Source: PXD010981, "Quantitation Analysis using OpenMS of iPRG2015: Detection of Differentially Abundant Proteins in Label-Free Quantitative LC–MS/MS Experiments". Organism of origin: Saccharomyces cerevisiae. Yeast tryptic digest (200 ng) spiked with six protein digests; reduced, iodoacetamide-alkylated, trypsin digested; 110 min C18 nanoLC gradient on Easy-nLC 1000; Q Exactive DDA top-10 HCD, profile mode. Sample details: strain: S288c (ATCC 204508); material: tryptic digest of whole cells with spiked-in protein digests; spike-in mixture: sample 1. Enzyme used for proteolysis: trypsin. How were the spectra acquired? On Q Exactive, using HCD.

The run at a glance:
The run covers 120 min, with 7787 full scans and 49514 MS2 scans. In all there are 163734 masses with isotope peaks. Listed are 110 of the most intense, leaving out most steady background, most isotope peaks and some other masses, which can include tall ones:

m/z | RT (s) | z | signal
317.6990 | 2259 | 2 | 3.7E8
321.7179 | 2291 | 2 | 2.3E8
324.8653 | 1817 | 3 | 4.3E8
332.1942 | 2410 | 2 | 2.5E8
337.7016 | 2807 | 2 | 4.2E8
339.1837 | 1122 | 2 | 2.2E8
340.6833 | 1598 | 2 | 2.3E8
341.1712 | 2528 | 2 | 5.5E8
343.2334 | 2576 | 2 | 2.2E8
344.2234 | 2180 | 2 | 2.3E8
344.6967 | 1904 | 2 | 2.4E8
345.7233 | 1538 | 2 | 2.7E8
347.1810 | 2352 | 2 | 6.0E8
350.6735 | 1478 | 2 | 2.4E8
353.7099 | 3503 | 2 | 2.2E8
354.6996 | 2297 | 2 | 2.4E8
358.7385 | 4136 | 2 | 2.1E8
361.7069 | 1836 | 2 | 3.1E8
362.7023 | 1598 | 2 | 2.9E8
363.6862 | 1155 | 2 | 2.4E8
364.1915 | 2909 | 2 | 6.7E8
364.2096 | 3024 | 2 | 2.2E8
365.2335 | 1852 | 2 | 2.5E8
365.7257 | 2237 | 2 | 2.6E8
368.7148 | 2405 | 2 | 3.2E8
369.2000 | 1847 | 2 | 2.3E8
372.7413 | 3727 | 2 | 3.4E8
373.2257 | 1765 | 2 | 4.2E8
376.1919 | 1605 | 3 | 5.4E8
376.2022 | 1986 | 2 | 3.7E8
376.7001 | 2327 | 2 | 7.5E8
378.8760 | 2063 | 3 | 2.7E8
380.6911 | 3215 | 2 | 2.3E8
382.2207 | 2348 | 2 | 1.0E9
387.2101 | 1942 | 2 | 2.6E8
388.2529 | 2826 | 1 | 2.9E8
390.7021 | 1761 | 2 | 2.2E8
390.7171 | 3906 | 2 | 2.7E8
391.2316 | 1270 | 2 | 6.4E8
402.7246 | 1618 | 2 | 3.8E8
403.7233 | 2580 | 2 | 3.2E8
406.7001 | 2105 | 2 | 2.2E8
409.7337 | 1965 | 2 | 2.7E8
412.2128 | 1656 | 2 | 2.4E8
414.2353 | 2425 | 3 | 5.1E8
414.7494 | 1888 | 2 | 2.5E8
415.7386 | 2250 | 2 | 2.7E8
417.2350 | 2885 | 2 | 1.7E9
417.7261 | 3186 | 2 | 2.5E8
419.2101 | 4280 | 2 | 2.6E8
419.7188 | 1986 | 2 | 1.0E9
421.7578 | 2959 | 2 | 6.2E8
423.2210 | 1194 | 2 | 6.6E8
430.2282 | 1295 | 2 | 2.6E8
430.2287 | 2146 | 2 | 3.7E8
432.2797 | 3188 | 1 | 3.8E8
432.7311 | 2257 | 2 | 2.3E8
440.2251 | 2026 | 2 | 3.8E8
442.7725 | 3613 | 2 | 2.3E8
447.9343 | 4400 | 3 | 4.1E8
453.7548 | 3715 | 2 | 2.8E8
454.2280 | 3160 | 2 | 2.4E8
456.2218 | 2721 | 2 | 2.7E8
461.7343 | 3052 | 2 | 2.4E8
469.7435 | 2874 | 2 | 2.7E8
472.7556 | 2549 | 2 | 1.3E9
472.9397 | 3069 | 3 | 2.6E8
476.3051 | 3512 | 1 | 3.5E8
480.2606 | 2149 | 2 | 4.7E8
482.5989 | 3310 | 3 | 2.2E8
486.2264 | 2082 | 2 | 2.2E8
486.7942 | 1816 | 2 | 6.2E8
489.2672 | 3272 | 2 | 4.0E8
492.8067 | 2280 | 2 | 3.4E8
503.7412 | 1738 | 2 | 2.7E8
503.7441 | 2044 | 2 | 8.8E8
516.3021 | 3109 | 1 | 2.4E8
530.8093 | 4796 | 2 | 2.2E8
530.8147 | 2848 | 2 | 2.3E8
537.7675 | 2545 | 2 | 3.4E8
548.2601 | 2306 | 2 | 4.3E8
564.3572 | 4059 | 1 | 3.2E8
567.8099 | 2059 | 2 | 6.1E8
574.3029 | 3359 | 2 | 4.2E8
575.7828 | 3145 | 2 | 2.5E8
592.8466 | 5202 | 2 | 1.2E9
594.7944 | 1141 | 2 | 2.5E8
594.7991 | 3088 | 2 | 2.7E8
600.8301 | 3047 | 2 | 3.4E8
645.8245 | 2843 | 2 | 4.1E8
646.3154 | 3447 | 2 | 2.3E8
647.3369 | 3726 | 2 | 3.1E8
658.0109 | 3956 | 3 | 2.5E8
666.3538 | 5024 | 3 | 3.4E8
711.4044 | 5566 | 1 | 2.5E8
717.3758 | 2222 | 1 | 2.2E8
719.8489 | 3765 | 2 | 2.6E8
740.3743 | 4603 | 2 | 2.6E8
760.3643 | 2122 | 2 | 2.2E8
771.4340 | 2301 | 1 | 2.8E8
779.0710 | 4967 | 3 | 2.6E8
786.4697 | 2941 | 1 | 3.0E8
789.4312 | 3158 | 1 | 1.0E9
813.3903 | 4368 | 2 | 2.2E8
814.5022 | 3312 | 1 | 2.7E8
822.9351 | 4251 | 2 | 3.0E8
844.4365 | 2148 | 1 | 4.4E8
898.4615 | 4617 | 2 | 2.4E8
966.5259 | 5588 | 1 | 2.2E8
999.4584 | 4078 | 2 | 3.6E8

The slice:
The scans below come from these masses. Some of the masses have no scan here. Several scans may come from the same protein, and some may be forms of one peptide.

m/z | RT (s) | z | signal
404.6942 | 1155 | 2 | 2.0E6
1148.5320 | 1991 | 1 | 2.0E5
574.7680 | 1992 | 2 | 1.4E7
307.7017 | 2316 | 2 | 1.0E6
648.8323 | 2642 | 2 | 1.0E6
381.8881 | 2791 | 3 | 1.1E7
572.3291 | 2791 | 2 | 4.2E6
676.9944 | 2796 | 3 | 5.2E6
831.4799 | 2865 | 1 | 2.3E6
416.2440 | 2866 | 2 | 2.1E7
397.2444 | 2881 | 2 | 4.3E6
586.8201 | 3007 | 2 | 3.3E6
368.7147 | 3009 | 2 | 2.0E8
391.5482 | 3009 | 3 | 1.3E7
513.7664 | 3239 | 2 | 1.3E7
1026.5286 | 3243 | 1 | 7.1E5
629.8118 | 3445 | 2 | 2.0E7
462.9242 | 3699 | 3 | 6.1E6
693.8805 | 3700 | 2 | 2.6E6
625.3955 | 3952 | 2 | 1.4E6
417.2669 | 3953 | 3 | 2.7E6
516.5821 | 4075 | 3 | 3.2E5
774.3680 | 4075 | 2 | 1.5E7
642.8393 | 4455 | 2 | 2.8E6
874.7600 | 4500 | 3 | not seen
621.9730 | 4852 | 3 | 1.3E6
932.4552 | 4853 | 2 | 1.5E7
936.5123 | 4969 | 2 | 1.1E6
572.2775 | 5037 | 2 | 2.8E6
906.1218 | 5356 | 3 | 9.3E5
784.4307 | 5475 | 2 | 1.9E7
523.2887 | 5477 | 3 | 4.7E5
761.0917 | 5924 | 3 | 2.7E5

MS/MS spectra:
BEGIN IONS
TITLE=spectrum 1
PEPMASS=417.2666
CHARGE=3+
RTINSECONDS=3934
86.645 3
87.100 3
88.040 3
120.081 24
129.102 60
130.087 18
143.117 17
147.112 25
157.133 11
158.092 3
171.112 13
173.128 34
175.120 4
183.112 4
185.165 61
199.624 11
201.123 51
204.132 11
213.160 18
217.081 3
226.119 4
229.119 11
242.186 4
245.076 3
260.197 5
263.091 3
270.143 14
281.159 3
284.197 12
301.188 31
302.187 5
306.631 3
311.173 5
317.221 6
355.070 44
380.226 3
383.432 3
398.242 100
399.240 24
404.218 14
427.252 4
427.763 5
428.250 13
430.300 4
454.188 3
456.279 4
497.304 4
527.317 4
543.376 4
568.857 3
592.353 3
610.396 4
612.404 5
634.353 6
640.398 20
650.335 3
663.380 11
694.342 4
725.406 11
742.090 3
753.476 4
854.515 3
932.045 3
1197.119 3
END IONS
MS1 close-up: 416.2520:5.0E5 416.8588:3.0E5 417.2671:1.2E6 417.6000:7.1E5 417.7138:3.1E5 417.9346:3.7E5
Fragment matches: 147.11 (y1), 204.13 (y2), 301.19 (y3), 398.24 (y4), 199.62 (y4++), 497.30 (y5), 610.40 (y6), 725.41 (y7), 568.86 (y11++), 213.16 (b2), 284.20 (b3), 640.40 (b6), 753.48 (b7), 129.10 (y1-H2O), 130.09 (y1-NH3), 380.23 (y4-H2O), 185.17 (a2), 612.40 (a6), 143.12 (int VA-CO), 171.11 (int VA), 201.12 (int DI-CO), 229.12 (int DI), 242.19 (int LK), 428.25 (int ALKD), 456.28 (int KDIV), 88.04 (imm D)
Peptide call: IVALKDIVPPGK
Estimated probability: 0.99
Runners-up: none found
From: Mitochondrial import receptor subunit TOM22 (TOM22, P49334)

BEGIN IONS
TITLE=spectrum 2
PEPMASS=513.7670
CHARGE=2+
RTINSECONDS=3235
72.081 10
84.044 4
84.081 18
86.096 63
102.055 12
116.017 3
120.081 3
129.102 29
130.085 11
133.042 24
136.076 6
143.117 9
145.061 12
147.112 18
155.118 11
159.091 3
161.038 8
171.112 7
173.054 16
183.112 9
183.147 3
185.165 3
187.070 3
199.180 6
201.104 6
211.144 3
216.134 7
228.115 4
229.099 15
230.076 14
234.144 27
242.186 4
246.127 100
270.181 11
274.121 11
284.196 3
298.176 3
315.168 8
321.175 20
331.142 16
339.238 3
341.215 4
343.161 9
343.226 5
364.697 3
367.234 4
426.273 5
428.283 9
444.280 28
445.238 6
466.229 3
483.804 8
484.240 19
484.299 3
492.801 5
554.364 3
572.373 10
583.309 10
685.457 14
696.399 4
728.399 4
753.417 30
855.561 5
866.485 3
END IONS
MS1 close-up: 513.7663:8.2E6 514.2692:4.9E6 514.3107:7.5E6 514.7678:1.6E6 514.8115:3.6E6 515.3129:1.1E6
Fragment matches: 147.11 (y1), 234.14 (y2), 321.18 (y3), 484.24 (y4), 583.31 (y5), 696.40 (y6), 753.42 (y7), 866.49 (y8), 274.12 (b2), 331.14 (b3), 129.10 (y1-H2O), 130.09 (y1-NH3), 216.13 (y2-H2O), 466.23 (y4-H2O), 133.04 (a1), 246.13 (a2), 143.12 (int LG-CO), 171.11 (int LG), 270.18 (int GLV), 284.20 (int LGL), 72.08 (imm V), 84.08 (imm K-NH3), 86.10 (imm L/I), 136.08 (imm Y)
Peptide call: C[+57.0215]LGLVYSSK
Estimated probability: 0.99
Runners-up: none found
From: Histidine biosynthesis trifunctional protein (HIS4, P00815)

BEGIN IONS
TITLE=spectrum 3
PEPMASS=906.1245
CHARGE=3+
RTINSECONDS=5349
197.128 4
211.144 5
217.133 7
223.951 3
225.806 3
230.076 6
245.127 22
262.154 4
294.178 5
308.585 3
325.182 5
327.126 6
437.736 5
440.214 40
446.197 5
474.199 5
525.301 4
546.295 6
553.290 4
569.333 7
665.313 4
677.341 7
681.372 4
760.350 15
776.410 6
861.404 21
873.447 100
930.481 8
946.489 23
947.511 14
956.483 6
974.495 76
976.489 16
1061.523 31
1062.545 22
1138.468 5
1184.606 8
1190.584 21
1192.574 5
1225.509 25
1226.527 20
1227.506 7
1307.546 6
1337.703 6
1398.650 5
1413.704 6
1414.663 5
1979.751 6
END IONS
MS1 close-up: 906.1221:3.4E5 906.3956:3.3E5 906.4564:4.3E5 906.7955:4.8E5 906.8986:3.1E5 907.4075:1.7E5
Fragment matches: 546.30 (y5), 677.34 (y6), 776.41 (y7), 873.45 (y8), 1061.52 (y10), 1190.58 (y11), 760.35 (b6), 861.40 (b7), 974.50 (b8), 1184.61 (b10), 1413.70 (b12), 1192.57 (b21++), 956.48 (b8-H2O), 946.49 (a8), 197.13 (int PV), 211.14 (int IP), 230.08 (int ND), 325.18 (int PLN), 440.21 (int PLND)
Peptide call: EYRPVDTIPLNDLESTPVMVNSAR
Estimated probability: 0.90
Runners-up: none found
From: Uncharacterized membrane protein YCR061W (YCR061W, P25639)

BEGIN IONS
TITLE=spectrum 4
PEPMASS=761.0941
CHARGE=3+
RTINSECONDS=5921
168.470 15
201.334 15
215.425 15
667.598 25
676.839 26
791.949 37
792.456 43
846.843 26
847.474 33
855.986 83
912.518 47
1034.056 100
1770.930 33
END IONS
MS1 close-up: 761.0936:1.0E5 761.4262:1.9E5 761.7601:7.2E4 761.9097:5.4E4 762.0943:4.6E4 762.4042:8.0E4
Fragment matches: 791.95 (y13++), 855.99 (y14++), 912.52 (y15++), 1034.06 (y17++), 847.47 (y14-NH3++), 792.46 (y13++ isotope)
Peptide call: LTNEIQNNLLINELTNLRR
Estimated probability: 0.60
Runners-up: none found
From: Chromatin modification-related protein EAF5 (EAF5, P39995), if the peptide is right

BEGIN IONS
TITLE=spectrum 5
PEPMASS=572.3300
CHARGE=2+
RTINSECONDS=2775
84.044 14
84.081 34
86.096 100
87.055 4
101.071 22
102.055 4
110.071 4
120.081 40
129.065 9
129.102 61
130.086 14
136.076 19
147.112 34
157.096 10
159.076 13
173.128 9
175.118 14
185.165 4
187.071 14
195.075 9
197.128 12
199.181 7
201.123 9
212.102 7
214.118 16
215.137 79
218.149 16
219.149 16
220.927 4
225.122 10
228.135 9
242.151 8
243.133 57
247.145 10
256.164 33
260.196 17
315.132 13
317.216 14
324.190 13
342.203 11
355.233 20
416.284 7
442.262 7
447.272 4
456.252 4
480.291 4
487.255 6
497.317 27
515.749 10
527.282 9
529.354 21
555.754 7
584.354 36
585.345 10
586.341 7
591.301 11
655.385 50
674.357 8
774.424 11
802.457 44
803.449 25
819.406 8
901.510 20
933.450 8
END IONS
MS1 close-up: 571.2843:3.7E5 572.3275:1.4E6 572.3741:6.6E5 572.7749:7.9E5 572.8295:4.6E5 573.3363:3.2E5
Fragment matches: 147.11 (y1), 497.32 (y4), 584.35 (y5), 655.39 (y6), 802.46 (y7), 901.51 (y8), 243.13 (b2), 342.20 (b3), 129.10 (y1-H2O), 130.09 (y1-NH3), 480.29 (y4-NH3), 442.26 (y8-H2O++), 225.12 (b2-H2O), 324.19 (b3-H2O), 102.06 (a1), 215.14 (a2), 159.08 (int AS), 219.15 (int VF-CO), 247.15 (int VF), 84.04 (imm E-H2O), 84.08 (imm K-NH3), 86.10 (imm L/I), 120.08 (imm F)
Peptide call: EIVFASPPRK
Estimated probability: 0.99
Runners-up: none found
From: Histidine biosynthesis trifunctional protein (HIS4, P00815)

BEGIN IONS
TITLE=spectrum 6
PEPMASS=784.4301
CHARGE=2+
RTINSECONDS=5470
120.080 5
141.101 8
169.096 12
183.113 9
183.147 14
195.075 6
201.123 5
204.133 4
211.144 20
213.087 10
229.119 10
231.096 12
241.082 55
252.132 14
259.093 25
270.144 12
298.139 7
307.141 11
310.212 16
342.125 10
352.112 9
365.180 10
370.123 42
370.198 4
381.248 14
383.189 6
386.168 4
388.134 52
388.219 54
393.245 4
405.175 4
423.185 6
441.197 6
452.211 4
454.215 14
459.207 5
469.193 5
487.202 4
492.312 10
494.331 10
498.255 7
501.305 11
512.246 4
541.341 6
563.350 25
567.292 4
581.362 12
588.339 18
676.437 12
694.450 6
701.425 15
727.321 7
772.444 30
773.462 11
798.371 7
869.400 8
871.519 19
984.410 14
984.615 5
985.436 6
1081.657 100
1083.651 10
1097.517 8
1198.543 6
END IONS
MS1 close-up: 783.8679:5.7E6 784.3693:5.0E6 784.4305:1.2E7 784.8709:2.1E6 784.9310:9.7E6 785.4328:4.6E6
Fragment matches: 204.13 (y2), 388.22 (y4), 501.31 (y5), 588.34 (y6), 701.43 (y7), 772.44 (y8), 871.52 (y9), 984.62 (y10), 1081.66 (y11), 541.34 (y11++), 259.09 (b2), 388.13 (b3), 487.20 (b4), 241.08 (b2-H2O), 370.12 (b3-H2O), 469.19 (b4-H2O), 231.10 (a2), 459.21 (a4), 183.11 (int LS-H2O), 183.15 (int PL-CO), 201.12 (int LS), 211.14 (int PL), 229.12 (int EV), 310.21 (int VPL), 381.25 (int PLVA), 494.33 (int PLVAL), 581.36 (int PLVALS)
Peptide call: EEEVPLVALSLPSGK
Estimated probability: 0.99
Runners-up: none found
From: Histidine biosynthesis trifunctional protein (HIS4, P00815)

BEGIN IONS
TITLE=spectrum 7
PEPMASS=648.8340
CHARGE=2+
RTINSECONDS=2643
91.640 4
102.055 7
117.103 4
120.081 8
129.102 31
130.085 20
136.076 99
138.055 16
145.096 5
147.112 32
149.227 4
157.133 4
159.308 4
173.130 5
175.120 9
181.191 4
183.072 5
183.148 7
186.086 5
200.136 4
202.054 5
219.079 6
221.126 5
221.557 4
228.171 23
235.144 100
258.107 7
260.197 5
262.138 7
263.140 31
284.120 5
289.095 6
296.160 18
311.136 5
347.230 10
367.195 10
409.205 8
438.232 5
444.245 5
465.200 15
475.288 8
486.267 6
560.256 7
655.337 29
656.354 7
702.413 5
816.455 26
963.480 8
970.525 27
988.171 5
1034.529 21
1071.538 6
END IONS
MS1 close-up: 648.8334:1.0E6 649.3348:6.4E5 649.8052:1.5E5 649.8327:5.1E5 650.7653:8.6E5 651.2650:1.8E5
Fragment matches: 147.11 (y1), 260.20 (y2), 347.23 (y3), 475.29 (y4), 702.41 (y6), 816.46 (y7), 963.48 (y8), 1034.53 (y9), 263.14 (b2), 129.10 (y1-H2O), 130.09 (y1-NH3), 970.53 (y9-CH4SO), 235.14 (a2), 219.08 (int AM[+15.9949]), 136.08 (imm Y)
Peptide call: YVAM[+15.9949]NNIQSIK
Estimated probability: 0.99
Runners-up: none found
From: Histidine--tRNA ligase, mitochondrial (HTS1, P07263)

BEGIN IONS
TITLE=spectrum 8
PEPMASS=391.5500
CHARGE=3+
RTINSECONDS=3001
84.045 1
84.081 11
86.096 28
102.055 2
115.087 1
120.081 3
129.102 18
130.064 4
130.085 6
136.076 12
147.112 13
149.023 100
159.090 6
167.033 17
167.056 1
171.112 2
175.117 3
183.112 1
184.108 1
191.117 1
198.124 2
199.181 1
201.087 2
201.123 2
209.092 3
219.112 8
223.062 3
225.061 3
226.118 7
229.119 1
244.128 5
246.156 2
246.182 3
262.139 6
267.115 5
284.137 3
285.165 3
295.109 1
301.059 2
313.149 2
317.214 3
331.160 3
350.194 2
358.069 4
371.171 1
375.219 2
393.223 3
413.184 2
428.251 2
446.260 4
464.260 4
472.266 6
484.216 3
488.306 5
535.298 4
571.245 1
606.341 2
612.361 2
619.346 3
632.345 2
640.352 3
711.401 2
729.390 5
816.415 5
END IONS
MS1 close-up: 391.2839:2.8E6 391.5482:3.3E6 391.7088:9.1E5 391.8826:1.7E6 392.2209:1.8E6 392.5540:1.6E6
Fragment matches: 147.11 (y1), 246.18 (y2), 317.21 (y3), 446.26 (y4), 632.35 (y5), 729.39 (y6), 816.42 (y7), 229.12 (b2), 129.10 (y1-H2O), 130.09 (y1-NH3), 428.25 (y4-H2O), 201.12 (a2), 313.15 (int DKS-H2O), 331.16 (int DKS), 371.17 (int SPW), 413.18 (int PWE), 484.22 (int PWEA), 84.05 (imm E-H2O), 84.08 (imm K-NH3), 86.10 (imm L/I), 102.06 (imm E), 159.09 (imm W)
Peptide call: LDKSPWEAVK
Estimated probability: 0.90
Runners-up: none found
From: Histidine--tRNA ligase, mitochondrial (HTS1, P07263)

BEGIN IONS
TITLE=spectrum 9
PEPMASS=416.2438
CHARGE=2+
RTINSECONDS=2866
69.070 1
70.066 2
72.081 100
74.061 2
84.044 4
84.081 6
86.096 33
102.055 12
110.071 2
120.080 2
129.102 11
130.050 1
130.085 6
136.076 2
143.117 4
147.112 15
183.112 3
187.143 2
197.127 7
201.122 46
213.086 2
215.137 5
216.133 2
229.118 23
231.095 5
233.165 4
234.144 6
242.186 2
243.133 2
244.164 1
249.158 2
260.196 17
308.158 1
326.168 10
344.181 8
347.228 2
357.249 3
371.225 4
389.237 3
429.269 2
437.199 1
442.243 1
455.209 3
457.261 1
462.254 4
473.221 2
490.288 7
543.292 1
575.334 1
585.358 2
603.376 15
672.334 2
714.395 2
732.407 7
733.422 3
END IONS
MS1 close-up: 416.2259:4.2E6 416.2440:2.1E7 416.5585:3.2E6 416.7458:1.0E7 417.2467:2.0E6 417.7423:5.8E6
Fragment matches: 147.11 (y1), 260.20 (y2), 389.24 (y3), 490.29 (y4), 603.38 (y5), 732.41 (y6), 229.12 (b2), 129.10 (y1-H2O), 130.09 (y1-NH3), 242.19 (y2-H2O), 371.23 (y3-H2O), 585.36 (y5-H2O), 714.40 (y6-H2O), 201.12 (a2), 187.14 (int LT-CO), 197.13 (int LT-H2O), 213.09 (int TE-H2O), 215.14 (int LT), 231.10 (int TE), 243.13 (int EL), 326.17 (int ELT-H2O), 344.18 (int ELT), 457.26 (int LTEI), 473.22 (int ELTE), 72.08 (imm V), 74.06 (imm T), 84.04 (imm E-H2O), 84.08 (imm K-NH3), 86.10 (imm L/I), 102.06 (imm E)
Peptide call: VELTEIK
Estimated probability: 0.99
Runners-up: none found
From: Mitochondrial import receptor subunit TOM22 (TOM22, P49334)

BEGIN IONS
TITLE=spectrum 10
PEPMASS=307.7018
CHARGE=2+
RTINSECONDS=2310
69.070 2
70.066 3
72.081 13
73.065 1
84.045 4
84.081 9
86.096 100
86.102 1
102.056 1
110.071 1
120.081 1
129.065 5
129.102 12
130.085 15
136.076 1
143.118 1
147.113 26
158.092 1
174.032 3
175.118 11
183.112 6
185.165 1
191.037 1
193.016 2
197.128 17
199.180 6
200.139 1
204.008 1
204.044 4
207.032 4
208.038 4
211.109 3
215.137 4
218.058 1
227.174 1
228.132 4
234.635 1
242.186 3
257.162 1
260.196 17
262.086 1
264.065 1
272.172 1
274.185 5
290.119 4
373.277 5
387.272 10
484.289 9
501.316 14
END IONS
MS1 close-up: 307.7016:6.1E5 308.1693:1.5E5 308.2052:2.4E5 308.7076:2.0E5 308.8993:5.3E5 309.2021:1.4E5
Fragment matches: no ion series assigned
Peptide call: not identified

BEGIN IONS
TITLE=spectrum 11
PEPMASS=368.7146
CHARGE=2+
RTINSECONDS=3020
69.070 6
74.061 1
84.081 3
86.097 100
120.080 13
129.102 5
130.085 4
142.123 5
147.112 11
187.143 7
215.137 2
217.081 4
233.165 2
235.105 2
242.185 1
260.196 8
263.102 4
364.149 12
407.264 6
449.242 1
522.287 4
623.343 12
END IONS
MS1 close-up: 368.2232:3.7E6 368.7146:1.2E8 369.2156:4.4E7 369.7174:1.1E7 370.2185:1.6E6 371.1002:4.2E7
Fragment matches: no ion series assigned
Peptide call: not identified

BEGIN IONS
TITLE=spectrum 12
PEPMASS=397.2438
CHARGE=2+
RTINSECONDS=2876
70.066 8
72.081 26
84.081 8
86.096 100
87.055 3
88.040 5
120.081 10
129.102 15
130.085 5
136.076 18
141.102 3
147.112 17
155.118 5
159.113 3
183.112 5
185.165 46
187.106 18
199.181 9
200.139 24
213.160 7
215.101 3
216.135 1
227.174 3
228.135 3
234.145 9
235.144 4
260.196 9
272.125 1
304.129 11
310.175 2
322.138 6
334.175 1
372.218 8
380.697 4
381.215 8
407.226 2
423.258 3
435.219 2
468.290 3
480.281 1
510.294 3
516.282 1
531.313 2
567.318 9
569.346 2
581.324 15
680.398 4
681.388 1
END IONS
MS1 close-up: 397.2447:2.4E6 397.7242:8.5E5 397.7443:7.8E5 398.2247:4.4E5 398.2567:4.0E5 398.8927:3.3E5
Fragment matches: 147.11 (y1), 260.20 (y2), 423.26 (y3), 510.29 (y4), 581.32 (y5), 680.40 (y6), 213.16 (b2), 129.10 (y1-H2O), 130.09 (y1-NH3), 516.28 (b5-H2O), 185.17 (a2), 304.13 (int ASY-H2O), 322.14 (int ASY), 72.08 (imm V), 84.08 (imm K-NH3), 86.10 (imm L/I), 136.08 (imm Y)
Peptide call: LVASYLK
Estimated probability: 0.99
Runners-up: none found
From: Probable dipeptidyl peptidase 3 (YOL057W, Q08225)

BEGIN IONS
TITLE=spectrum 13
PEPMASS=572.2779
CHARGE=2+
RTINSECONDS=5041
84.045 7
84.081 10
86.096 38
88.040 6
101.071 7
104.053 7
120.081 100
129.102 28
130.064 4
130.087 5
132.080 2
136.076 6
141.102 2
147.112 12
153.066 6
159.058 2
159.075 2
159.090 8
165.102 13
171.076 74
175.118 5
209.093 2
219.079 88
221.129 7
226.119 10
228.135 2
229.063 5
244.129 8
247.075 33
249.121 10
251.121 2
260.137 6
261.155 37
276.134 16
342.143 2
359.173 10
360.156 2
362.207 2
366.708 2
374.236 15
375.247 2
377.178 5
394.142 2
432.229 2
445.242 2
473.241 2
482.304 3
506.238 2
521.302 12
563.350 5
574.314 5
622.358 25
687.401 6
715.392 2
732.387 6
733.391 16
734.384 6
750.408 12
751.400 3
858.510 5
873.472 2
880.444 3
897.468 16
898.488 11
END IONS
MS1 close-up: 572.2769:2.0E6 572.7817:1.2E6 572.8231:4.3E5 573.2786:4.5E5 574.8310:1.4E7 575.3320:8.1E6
Fragment matches: 147.11 (y1), 261.16 (y2), 374.24 (y3), 521.30 (y4), 622.36 (y5), 750.41 (y6), 897.47 (y7), 247.08 (b2), 394.14 (b3), 129.10 (y1-H2O), 130.09 (y1-NH3), 244.13 (y2-NH3), 733.39 (y6-NH3), 366.71 (y6-H2O++), 880.44 (y7-NH3), 229.06 (b2-H2O), 88.04 (a1), 219.08 (a2), 221.13 (int TF-CO), 228.14 (int LN), 249.12 (int TF), 276.13 (int FQ), 359.17 (int FQT-H2O), 362.21 (int TFL), 377.18 (int FQT), 84.05 (imm Q-NH3), 84.08 (imm K-NH3), 86.10 (imm L/I), 101.07 (imm Q), 104.05 (imm M), 120.08 (imm F)
Peptide call: DMFQTFLNK
Estimated probability: 0.99
Runners-up: none found
From: Glucan 1,3-beta-glucosidase 2 (EXG2, P52911)

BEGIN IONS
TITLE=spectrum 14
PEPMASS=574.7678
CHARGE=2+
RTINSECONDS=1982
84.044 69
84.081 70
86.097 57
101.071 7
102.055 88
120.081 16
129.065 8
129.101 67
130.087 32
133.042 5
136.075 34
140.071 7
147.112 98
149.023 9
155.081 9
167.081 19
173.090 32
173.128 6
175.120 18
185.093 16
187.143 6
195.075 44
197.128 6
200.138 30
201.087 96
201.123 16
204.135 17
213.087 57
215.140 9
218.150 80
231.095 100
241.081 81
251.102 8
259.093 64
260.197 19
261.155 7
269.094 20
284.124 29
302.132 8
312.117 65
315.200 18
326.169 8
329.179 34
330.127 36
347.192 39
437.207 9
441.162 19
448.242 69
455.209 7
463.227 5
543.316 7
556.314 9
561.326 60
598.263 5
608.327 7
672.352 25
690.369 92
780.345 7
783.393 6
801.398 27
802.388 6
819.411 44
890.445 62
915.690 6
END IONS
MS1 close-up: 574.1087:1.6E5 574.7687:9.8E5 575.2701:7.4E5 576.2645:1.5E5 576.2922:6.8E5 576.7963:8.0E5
Fragment matches: 147.11 (y1), 218.15 (y2), 347.19 (y3), 448.24 (y4), 561.33 (y5), 690.37 (y6), 819.41 (y7), 890.45 (y8), 259.09 (b2), 330.13 (b3), 129.10 (y1-H2O), 130.09 (y1-NH3), 200.14 (y2-H2O), 201.12 (y2-NH3), 329.18 (y3-H2O), 543.32 (y5-H2O), 672.35 (y6-H2O), 801.40 (y7-H2O), 802.39 (y7-NH3), 437.21 (y8-NH3++), 241.08 (b2-H2O), 312.12 (b3-H2O), 441.16 (b4-H2O), 102.06 (a1), 231.10 (a2), 302.13 (a3), 173.09 (int EA-CO), 187.14 (int LT-CO), 197.13 (int LT-H2O), 201.09 (int EA), 215.14 (int LT), 84.04 (imm E-H2O), 84.08 (imm K-NH3), 86.10 (imm L/I)
Peptide call: EEAEELTEAK
Estimated probability: 0.99
Runners-up: none found
From: Histidine biosynthesis trifunctional protein (HIS4, P00815)

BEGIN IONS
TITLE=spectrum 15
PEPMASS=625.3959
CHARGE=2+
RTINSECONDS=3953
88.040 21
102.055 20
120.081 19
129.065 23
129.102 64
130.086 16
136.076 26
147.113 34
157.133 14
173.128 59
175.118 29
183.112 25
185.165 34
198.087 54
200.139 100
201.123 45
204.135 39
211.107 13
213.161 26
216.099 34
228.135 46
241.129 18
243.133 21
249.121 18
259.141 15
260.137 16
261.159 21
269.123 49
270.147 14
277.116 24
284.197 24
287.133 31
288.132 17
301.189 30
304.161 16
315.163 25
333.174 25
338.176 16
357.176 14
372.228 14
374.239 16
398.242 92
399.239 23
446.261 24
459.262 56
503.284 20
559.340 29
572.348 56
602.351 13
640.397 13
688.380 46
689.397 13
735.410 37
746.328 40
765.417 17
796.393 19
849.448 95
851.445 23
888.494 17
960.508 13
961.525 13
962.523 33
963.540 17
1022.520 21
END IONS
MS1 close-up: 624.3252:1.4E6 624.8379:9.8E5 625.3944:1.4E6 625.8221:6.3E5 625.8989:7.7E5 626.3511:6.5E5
Same neutral mass as scan 1, in a different charge state and at about the same time. The peaks in common include scan 1's b2, b3, b6, y1, y2, y3 and y4.
Fragment matches: 147.11 (y1), 204.14 (y2), 301.19 (y3), 398.24 (y4), 213.16 (b2), 284.20 (b3), 640.40 (b6), 129.10 (y1-H2O), 130.09 (y1-NH3), 185.17 (a2), 88.04 (imm D)
Peptide call: IVALKDIVPPGK
Estimated probability: 0.99
Runners-up: none found
From: Mitochondrial import receptor subunit TOM22 (TOM22, P49334)

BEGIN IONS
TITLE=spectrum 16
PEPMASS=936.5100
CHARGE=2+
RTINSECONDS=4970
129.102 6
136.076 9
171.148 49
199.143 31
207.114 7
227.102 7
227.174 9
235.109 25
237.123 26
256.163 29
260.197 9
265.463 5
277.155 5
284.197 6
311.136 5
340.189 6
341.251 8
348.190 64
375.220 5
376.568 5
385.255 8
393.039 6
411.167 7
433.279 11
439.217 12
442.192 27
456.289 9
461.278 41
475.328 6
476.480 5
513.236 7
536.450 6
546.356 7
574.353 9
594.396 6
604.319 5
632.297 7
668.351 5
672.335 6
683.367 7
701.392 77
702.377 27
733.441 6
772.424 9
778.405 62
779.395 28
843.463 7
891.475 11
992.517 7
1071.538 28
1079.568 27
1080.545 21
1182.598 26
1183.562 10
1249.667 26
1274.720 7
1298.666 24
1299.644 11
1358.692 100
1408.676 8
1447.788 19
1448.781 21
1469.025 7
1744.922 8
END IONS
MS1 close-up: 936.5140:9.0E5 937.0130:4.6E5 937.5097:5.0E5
Fragment matches: 260.20 (y2), 375.22 (y3), 604.32 (y6), 701.39 (y7), 772.42 (y8), 843.46 (y9), 1071.54 (y12), 1298.67 (y14), 235.11 (b2), 348.19 (b3), 461.28 (b4), 574.35 (b5), 129.10 (y1-H2O), 683.37 (y7-H2O), 1182.60 (y13-NH3), 207.11 (a2), 433.28 (a4), 442.19 (int PSAAD), 136.08 (imm Y)
Peptide call: AYLLLVQGGNAAPSAADIK
Estimated probability: 0.99
Runners-up: none found
From: Large ribosomal subunit protein P2B (RPP2B, P02400)

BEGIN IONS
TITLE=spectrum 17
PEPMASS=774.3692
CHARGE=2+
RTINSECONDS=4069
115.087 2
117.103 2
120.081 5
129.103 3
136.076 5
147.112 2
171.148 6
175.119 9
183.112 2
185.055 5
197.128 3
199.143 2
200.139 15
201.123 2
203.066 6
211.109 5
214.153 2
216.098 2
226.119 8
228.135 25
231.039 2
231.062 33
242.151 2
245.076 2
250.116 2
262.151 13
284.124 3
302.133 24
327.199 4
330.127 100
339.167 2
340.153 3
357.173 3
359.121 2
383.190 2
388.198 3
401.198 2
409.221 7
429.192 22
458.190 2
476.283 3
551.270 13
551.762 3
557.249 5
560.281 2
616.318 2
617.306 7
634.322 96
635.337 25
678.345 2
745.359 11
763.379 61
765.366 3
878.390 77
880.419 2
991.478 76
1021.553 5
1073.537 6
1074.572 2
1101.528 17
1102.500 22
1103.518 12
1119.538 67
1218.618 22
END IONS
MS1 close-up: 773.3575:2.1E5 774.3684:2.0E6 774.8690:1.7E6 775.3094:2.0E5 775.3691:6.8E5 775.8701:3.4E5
Fragment matches: 175.12 (y1), 262.15 (y2), 409.22 (y3), 634.32 (y5), 763.38 (y6), 878.39 (y7), 991.48 (y8), 1119.54 (y9), 560.28 (y9++), 1218.62 (y10), 231.06 (b2), 330.13 (b3), 429.19 (b4), 557.25 (b5), 616.32 (y5-H2O), 617.31 (y5-NH3), 745.36 (y6-H2O), 1101.53 (y9-H2O), 1102.50 (y9-NH3), 551.27 (y9-H2O++), 551.76 (y9-NH3++), 203.07 (a2), 302.13 (a3), 765.37 (prec-H2O++), 171.15 (int VV-CO), 199.14 (int VV), 200.14 (int VQ-CO), 214.15 (int QL-CO), 226.12 (int PQ), 228.14 (int VQ), 242.15 (int QL), 245.08 (int DE), 327.20 (int VVQ), 120.08 (imm F)
Peptide call: DDVVQLDEPQFSR
Estimated probability: 0.99
Runners-up: none found
From: Mitochondrial import receptor subunit TOM22 (TOM22, P49334)

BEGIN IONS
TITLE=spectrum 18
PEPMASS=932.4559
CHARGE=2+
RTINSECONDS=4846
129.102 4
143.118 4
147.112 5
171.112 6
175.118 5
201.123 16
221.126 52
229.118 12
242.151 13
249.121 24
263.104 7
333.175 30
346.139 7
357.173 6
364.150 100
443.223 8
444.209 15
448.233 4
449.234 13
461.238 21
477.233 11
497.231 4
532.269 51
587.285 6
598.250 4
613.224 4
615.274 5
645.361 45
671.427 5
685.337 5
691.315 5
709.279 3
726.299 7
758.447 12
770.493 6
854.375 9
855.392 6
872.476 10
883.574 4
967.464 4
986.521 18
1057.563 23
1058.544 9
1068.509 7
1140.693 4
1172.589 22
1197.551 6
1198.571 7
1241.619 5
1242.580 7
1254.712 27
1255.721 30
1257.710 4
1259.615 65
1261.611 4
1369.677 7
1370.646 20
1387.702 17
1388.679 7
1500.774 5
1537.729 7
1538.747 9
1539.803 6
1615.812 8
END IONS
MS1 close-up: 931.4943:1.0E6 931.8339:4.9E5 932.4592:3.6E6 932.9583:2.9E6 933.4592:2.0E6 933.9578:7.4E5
Fragment matches: 147.11 (y1), 333.18 (y3), 461.24 (y4), 532.27 (y5), 645.36 (y6), 758.45 (y7), 872.48 (y8), 986.52 (y9), 1057.56 (y10), 1172.59 (y11), 1259.62 (y12), 1387.70 (y13), 1500.77 (y14), 1615.81 (y15), 249.12 (b2), 364.15 (b3), 477.23 (b4), 129.10 (y1-H2O), 443.22 (y4-H2O), 444.21 (y4-NH3), 1241.62 (y12-H2O), 1242.58 (y12-NH3), 1369.68 (y13-H2O), 1370.65 (y13-NH3), 685.34 (y13-H2O++), 346.14 (b3-H2O), 587.29 (b5-H2O), 221.13 (a2), 201.12 (int DL-CO), 229.12 (int DL), 242.15 (int LQ), 263.10 (int FD)
Peptide call: TFDLQSDANNILAQGEK
Estimated probability: 0.99
Runners-up: none found
From: Mitochondrial import receptor subunit TOM22 (TOM22, P49334)

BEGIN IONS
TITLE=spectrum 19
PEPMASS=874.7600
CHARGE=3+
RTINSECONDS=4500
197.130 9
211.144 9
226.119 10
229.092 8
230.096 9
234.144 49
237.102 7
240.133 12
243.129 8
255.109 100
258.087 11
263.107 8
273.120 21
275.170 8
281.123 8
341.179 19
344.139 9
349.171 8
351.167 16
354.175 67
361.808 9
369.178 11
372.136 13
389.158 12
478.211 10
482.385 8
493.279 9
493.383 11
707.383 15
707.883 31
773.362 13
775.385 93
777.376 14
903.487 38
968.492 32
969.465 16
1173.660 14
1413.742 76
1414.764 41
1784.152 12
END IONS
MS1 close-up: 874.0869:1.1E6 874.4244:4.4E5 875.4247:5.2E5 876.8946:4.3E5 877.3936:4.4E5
Fragment matches: no ion series assigned
Peptide call: no confident match

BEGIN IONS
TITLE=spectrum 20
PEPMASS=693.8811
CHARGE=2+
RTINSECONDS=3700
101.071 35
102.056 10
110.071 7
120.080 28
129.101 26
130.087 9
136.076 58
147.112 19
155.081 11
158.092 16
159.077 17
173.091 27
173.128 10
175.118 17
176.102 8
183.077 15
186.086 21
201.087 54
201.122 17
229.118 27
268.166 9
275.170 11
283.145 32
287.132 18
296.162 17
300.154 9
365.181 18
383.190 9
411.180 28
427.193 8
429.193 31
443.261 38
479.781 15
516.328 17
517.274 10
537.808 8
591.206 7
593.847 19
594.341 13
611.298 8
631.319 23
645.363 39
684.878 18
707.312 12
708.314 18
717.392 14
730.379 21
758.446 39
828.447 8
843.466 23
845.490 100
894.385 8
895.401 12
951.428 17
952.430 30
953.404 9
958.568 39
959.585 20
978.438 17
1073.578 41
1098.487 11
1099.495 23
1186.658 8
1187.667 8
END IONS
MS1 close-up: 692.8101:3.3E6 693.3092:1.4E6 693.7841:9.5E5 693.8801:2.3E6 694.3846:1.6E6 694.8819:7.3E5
Fragment matches: 147.11 (y1), 516.33 (y4), 645.36 (y5), 758.45 (y6), 845.49 (y7), 958.57 (y8), 479.78 (y8++), 1073.58 (y9), 1186.66 (y10), 593.85 (y10++), 201.09 (b2), 429.19 (b4), 129.10 (y1-H2O), 130.09 (y1-NH3), 828.45 (y7-NH3), 183.08 (b2-H2O), 296.16 (b3-H2O), 411.18 (b4-H2O), 611.30 (b6-H2O), 102.06 (a1), 173.09 (a2), 684.88 (prec-H2O++), 173.13 (int LS-CO), 201.12 (int LS), 229.12 (int LD), 300.15 (int ALD), 1187.67 (y10 isotope)
Peptide call: EALDLSIENVRK
Estimated probability: 0.99
Runners-up: none found
From: Histidine biosynthesis trifunctional protein (HIS4, P00815)

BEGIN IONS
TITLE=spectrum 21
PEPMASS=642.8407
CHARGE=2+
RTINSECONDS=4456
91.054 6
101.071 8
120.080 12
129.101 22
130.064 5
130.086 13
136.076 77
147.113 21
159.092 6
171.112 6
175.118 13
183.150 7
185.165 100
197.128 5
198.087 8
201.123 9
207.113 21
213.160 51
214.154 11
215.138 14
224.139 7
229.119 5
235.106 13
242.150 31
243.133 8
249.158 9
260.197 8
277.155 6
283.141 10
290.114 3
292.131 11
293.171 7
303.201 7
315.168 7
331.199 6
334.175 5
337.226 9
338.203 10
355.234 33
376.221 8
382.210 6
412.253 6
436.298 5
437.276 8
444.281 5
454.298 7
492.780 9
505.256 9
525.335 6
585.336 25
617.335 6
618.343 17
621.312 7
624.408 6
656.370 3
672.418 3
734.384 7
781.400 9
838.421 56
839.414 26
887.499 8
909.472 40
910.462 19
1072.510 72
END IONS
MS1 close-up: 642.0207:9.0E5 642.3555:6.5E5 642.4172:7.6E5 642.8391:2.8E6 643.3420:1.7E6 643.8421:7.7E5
Fragment matches: 175.12 (y1), 505.26 (y4), 618.34 (y5), 781.40 (y6), 838.42 (y7), 909.47 (y8), 1072.51 (y9), 213.16 (b2), 376.22 (b3), 185.17 (a2), 207.11 (int YA-CO), 214.15 (int LQ-CO), 235.11 (int YA), 242.15 (int LQ), 249.16 (int IY-CO), 277.16 (int IY), 334.18 (int GYL), 101.07 (imm Q), 136.08 (imm Y)
Peptide call: VIYAGYLQMAR
Estimated probability: 0.99
Runners-up: none found
From: Probable dipeptidyl peptidase 3 (YOL057W, Q08225)

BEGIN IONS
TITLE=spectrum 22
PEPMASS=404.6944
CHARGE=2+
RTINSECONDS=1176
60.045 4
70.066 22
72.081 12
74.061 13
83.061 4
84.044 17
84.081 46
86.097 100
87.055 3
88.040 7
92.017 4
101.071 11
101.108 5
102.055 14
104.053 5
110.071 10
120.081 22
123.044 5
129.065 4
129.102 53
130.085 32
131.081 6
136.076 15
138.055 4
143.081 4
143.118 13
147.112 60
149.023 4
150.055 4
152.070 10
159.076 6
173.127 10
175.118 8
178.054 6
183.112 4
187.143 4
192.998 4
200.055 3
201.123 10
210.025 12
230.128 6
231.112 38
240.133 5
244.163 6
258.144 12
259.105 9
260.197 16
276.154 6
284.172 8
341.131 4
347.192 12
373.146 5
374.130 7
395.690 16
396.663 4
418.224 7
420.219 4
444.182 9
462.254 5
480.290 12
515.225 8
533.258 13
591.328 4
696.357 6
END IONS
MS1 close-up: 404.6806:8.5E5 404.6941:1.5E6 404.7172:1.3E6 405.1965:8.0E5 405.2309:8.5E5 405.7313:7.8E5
Fragment matches: 147.11 (y1), 276.15 (y2), 347.19 (y3), 418.22 (y4), 533.26 (y5), 129.10 (y1-H2O), 130.09 (y1-NH3), 258.14 (y2-H2O), 259.11 (b2-NH3), 373.15 (b3-H2O), 374.13 (b3-NH3), 444.18 (b4-H2O), 515.23 (b5-H2O), 101.07 (a1), 395.69 (prec-H2O++), 84.04 (imm E-H2O), 84.08 (imm K-NH3), 88.04 (imm D), 101.11 (imm K), 102.06 (imm E), 120.08 (imm F)
Peptide call: QFDAAEK
Estimated probability: 0.90
Runners-up: none found
From: Histidine--tRNA ligase, mitochondrial (HTS1, P07263)

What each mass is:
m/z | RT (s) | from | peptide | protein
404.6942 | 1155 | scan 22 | QFDAAEK | HTS1
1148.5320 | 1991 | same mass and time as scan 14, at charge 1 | EEAEELTEAK | HIS4
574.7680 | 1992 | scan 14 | EEAEELTEAK | HIS4
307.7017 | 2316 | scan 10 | unknown | -
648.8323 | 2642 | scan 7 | YVAM[+15.9949]NNIQSIK | HTS1
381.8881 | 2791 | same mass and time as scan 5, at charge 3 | EIVFASPPRK | HIS4
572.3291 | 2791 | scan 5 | EIVFASPPRK | HIS4
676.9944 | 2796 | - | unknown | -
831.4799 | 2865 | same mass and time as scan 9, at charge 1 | VELTEIK | TOM22
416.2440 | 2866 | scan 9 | VELTEIK | TOM22
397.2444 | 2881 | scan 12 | LVASYLK | YOL057W
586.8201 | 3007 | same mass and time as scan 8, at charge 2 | LDKSPWEAVK | HTS1
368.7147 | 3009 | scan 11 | unknown | -
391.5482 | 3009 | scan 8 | LDKSPWEAVK | HTS1
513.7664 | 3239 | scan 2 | C[+57.0215]LGLVYSSK | HIS4
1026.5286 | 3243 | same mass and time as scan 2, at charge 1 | C[+57.0215]LGLVYSSK | HIS4
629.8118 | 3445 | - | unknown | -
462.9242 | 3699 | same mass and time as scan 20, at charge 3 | EALDLSIENVRK | HIS4
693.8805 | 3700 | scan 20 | EALDLSIENVRK | HIS4
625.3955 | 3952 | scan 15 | IVALKDIVPPGK | TOM22
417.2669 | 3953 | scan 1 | IVALKDIVPPGK | TOM22
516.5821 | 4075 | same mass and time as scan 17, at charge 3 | DDVVQLDEPQFSR | TOM22
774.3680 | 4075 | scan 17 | DDVVQLDEPQFSR | TOM22
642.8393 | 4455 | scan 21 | VIYAGYLQMAR | YOL057W
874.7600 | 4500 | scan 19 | unknown | -
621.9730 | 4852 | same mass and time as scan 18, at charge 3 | TFDLQSDANNILAQGEK | TOM22
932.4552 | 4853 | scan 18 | TFDLQSDANNILAQGEK | TOM22
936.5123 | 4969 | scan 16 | AYLLLVQGGNAAPSAADIK | RPP2B
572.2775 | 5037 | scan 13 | DMFQTFLNK | EXG2
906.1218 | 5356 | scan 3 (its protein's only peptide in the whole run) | EYRPVDTIPLNDLESTPVMVNSAR | YCR061W (rests on one peptide)
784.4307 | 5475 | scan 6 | EEEVPLVALSLPSGK | HIS4
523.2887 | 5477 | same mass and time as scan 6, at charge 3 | EEEVPLVALSLPSGK | HIS4
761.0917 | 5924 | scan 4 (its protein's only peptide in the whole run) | LTNEIQNNLLINELTNLRR (uncertain) | EAF5, if the peptide is right (rests on one peptide)

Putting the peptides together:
- Scans 1, 9, 15, 17 and 18: 4 peptides of Mitochondrial import receptor subunit TOM22 (TOM22, P49334). These scans cover residues 2-21, 62-73 and 129-145 of its 152 residues.
- Scans 2, 5, 6, 14 and 20: 5 peptides of Histidine biosynthesis trifunctional protein (HIS4, P00815). These scans cover residues 46-60, 163-171, 281-290, 438-449 and 509-518 of its 799 residues.
- Scans 7, 8 and 22: 3 peptides of Histidine--tRNA ligase, mitochondrial (HTS1, P07263). These scans cover residues 137-147, 240-249 and 473-479 of its 546 residues.
- Scans 12 and 21: 2 peptides of Probable dipeptidyl peptidase 3 (YOL057W, Q08225). These scans cover residues 266-272 and 548-558 of its 711 residues.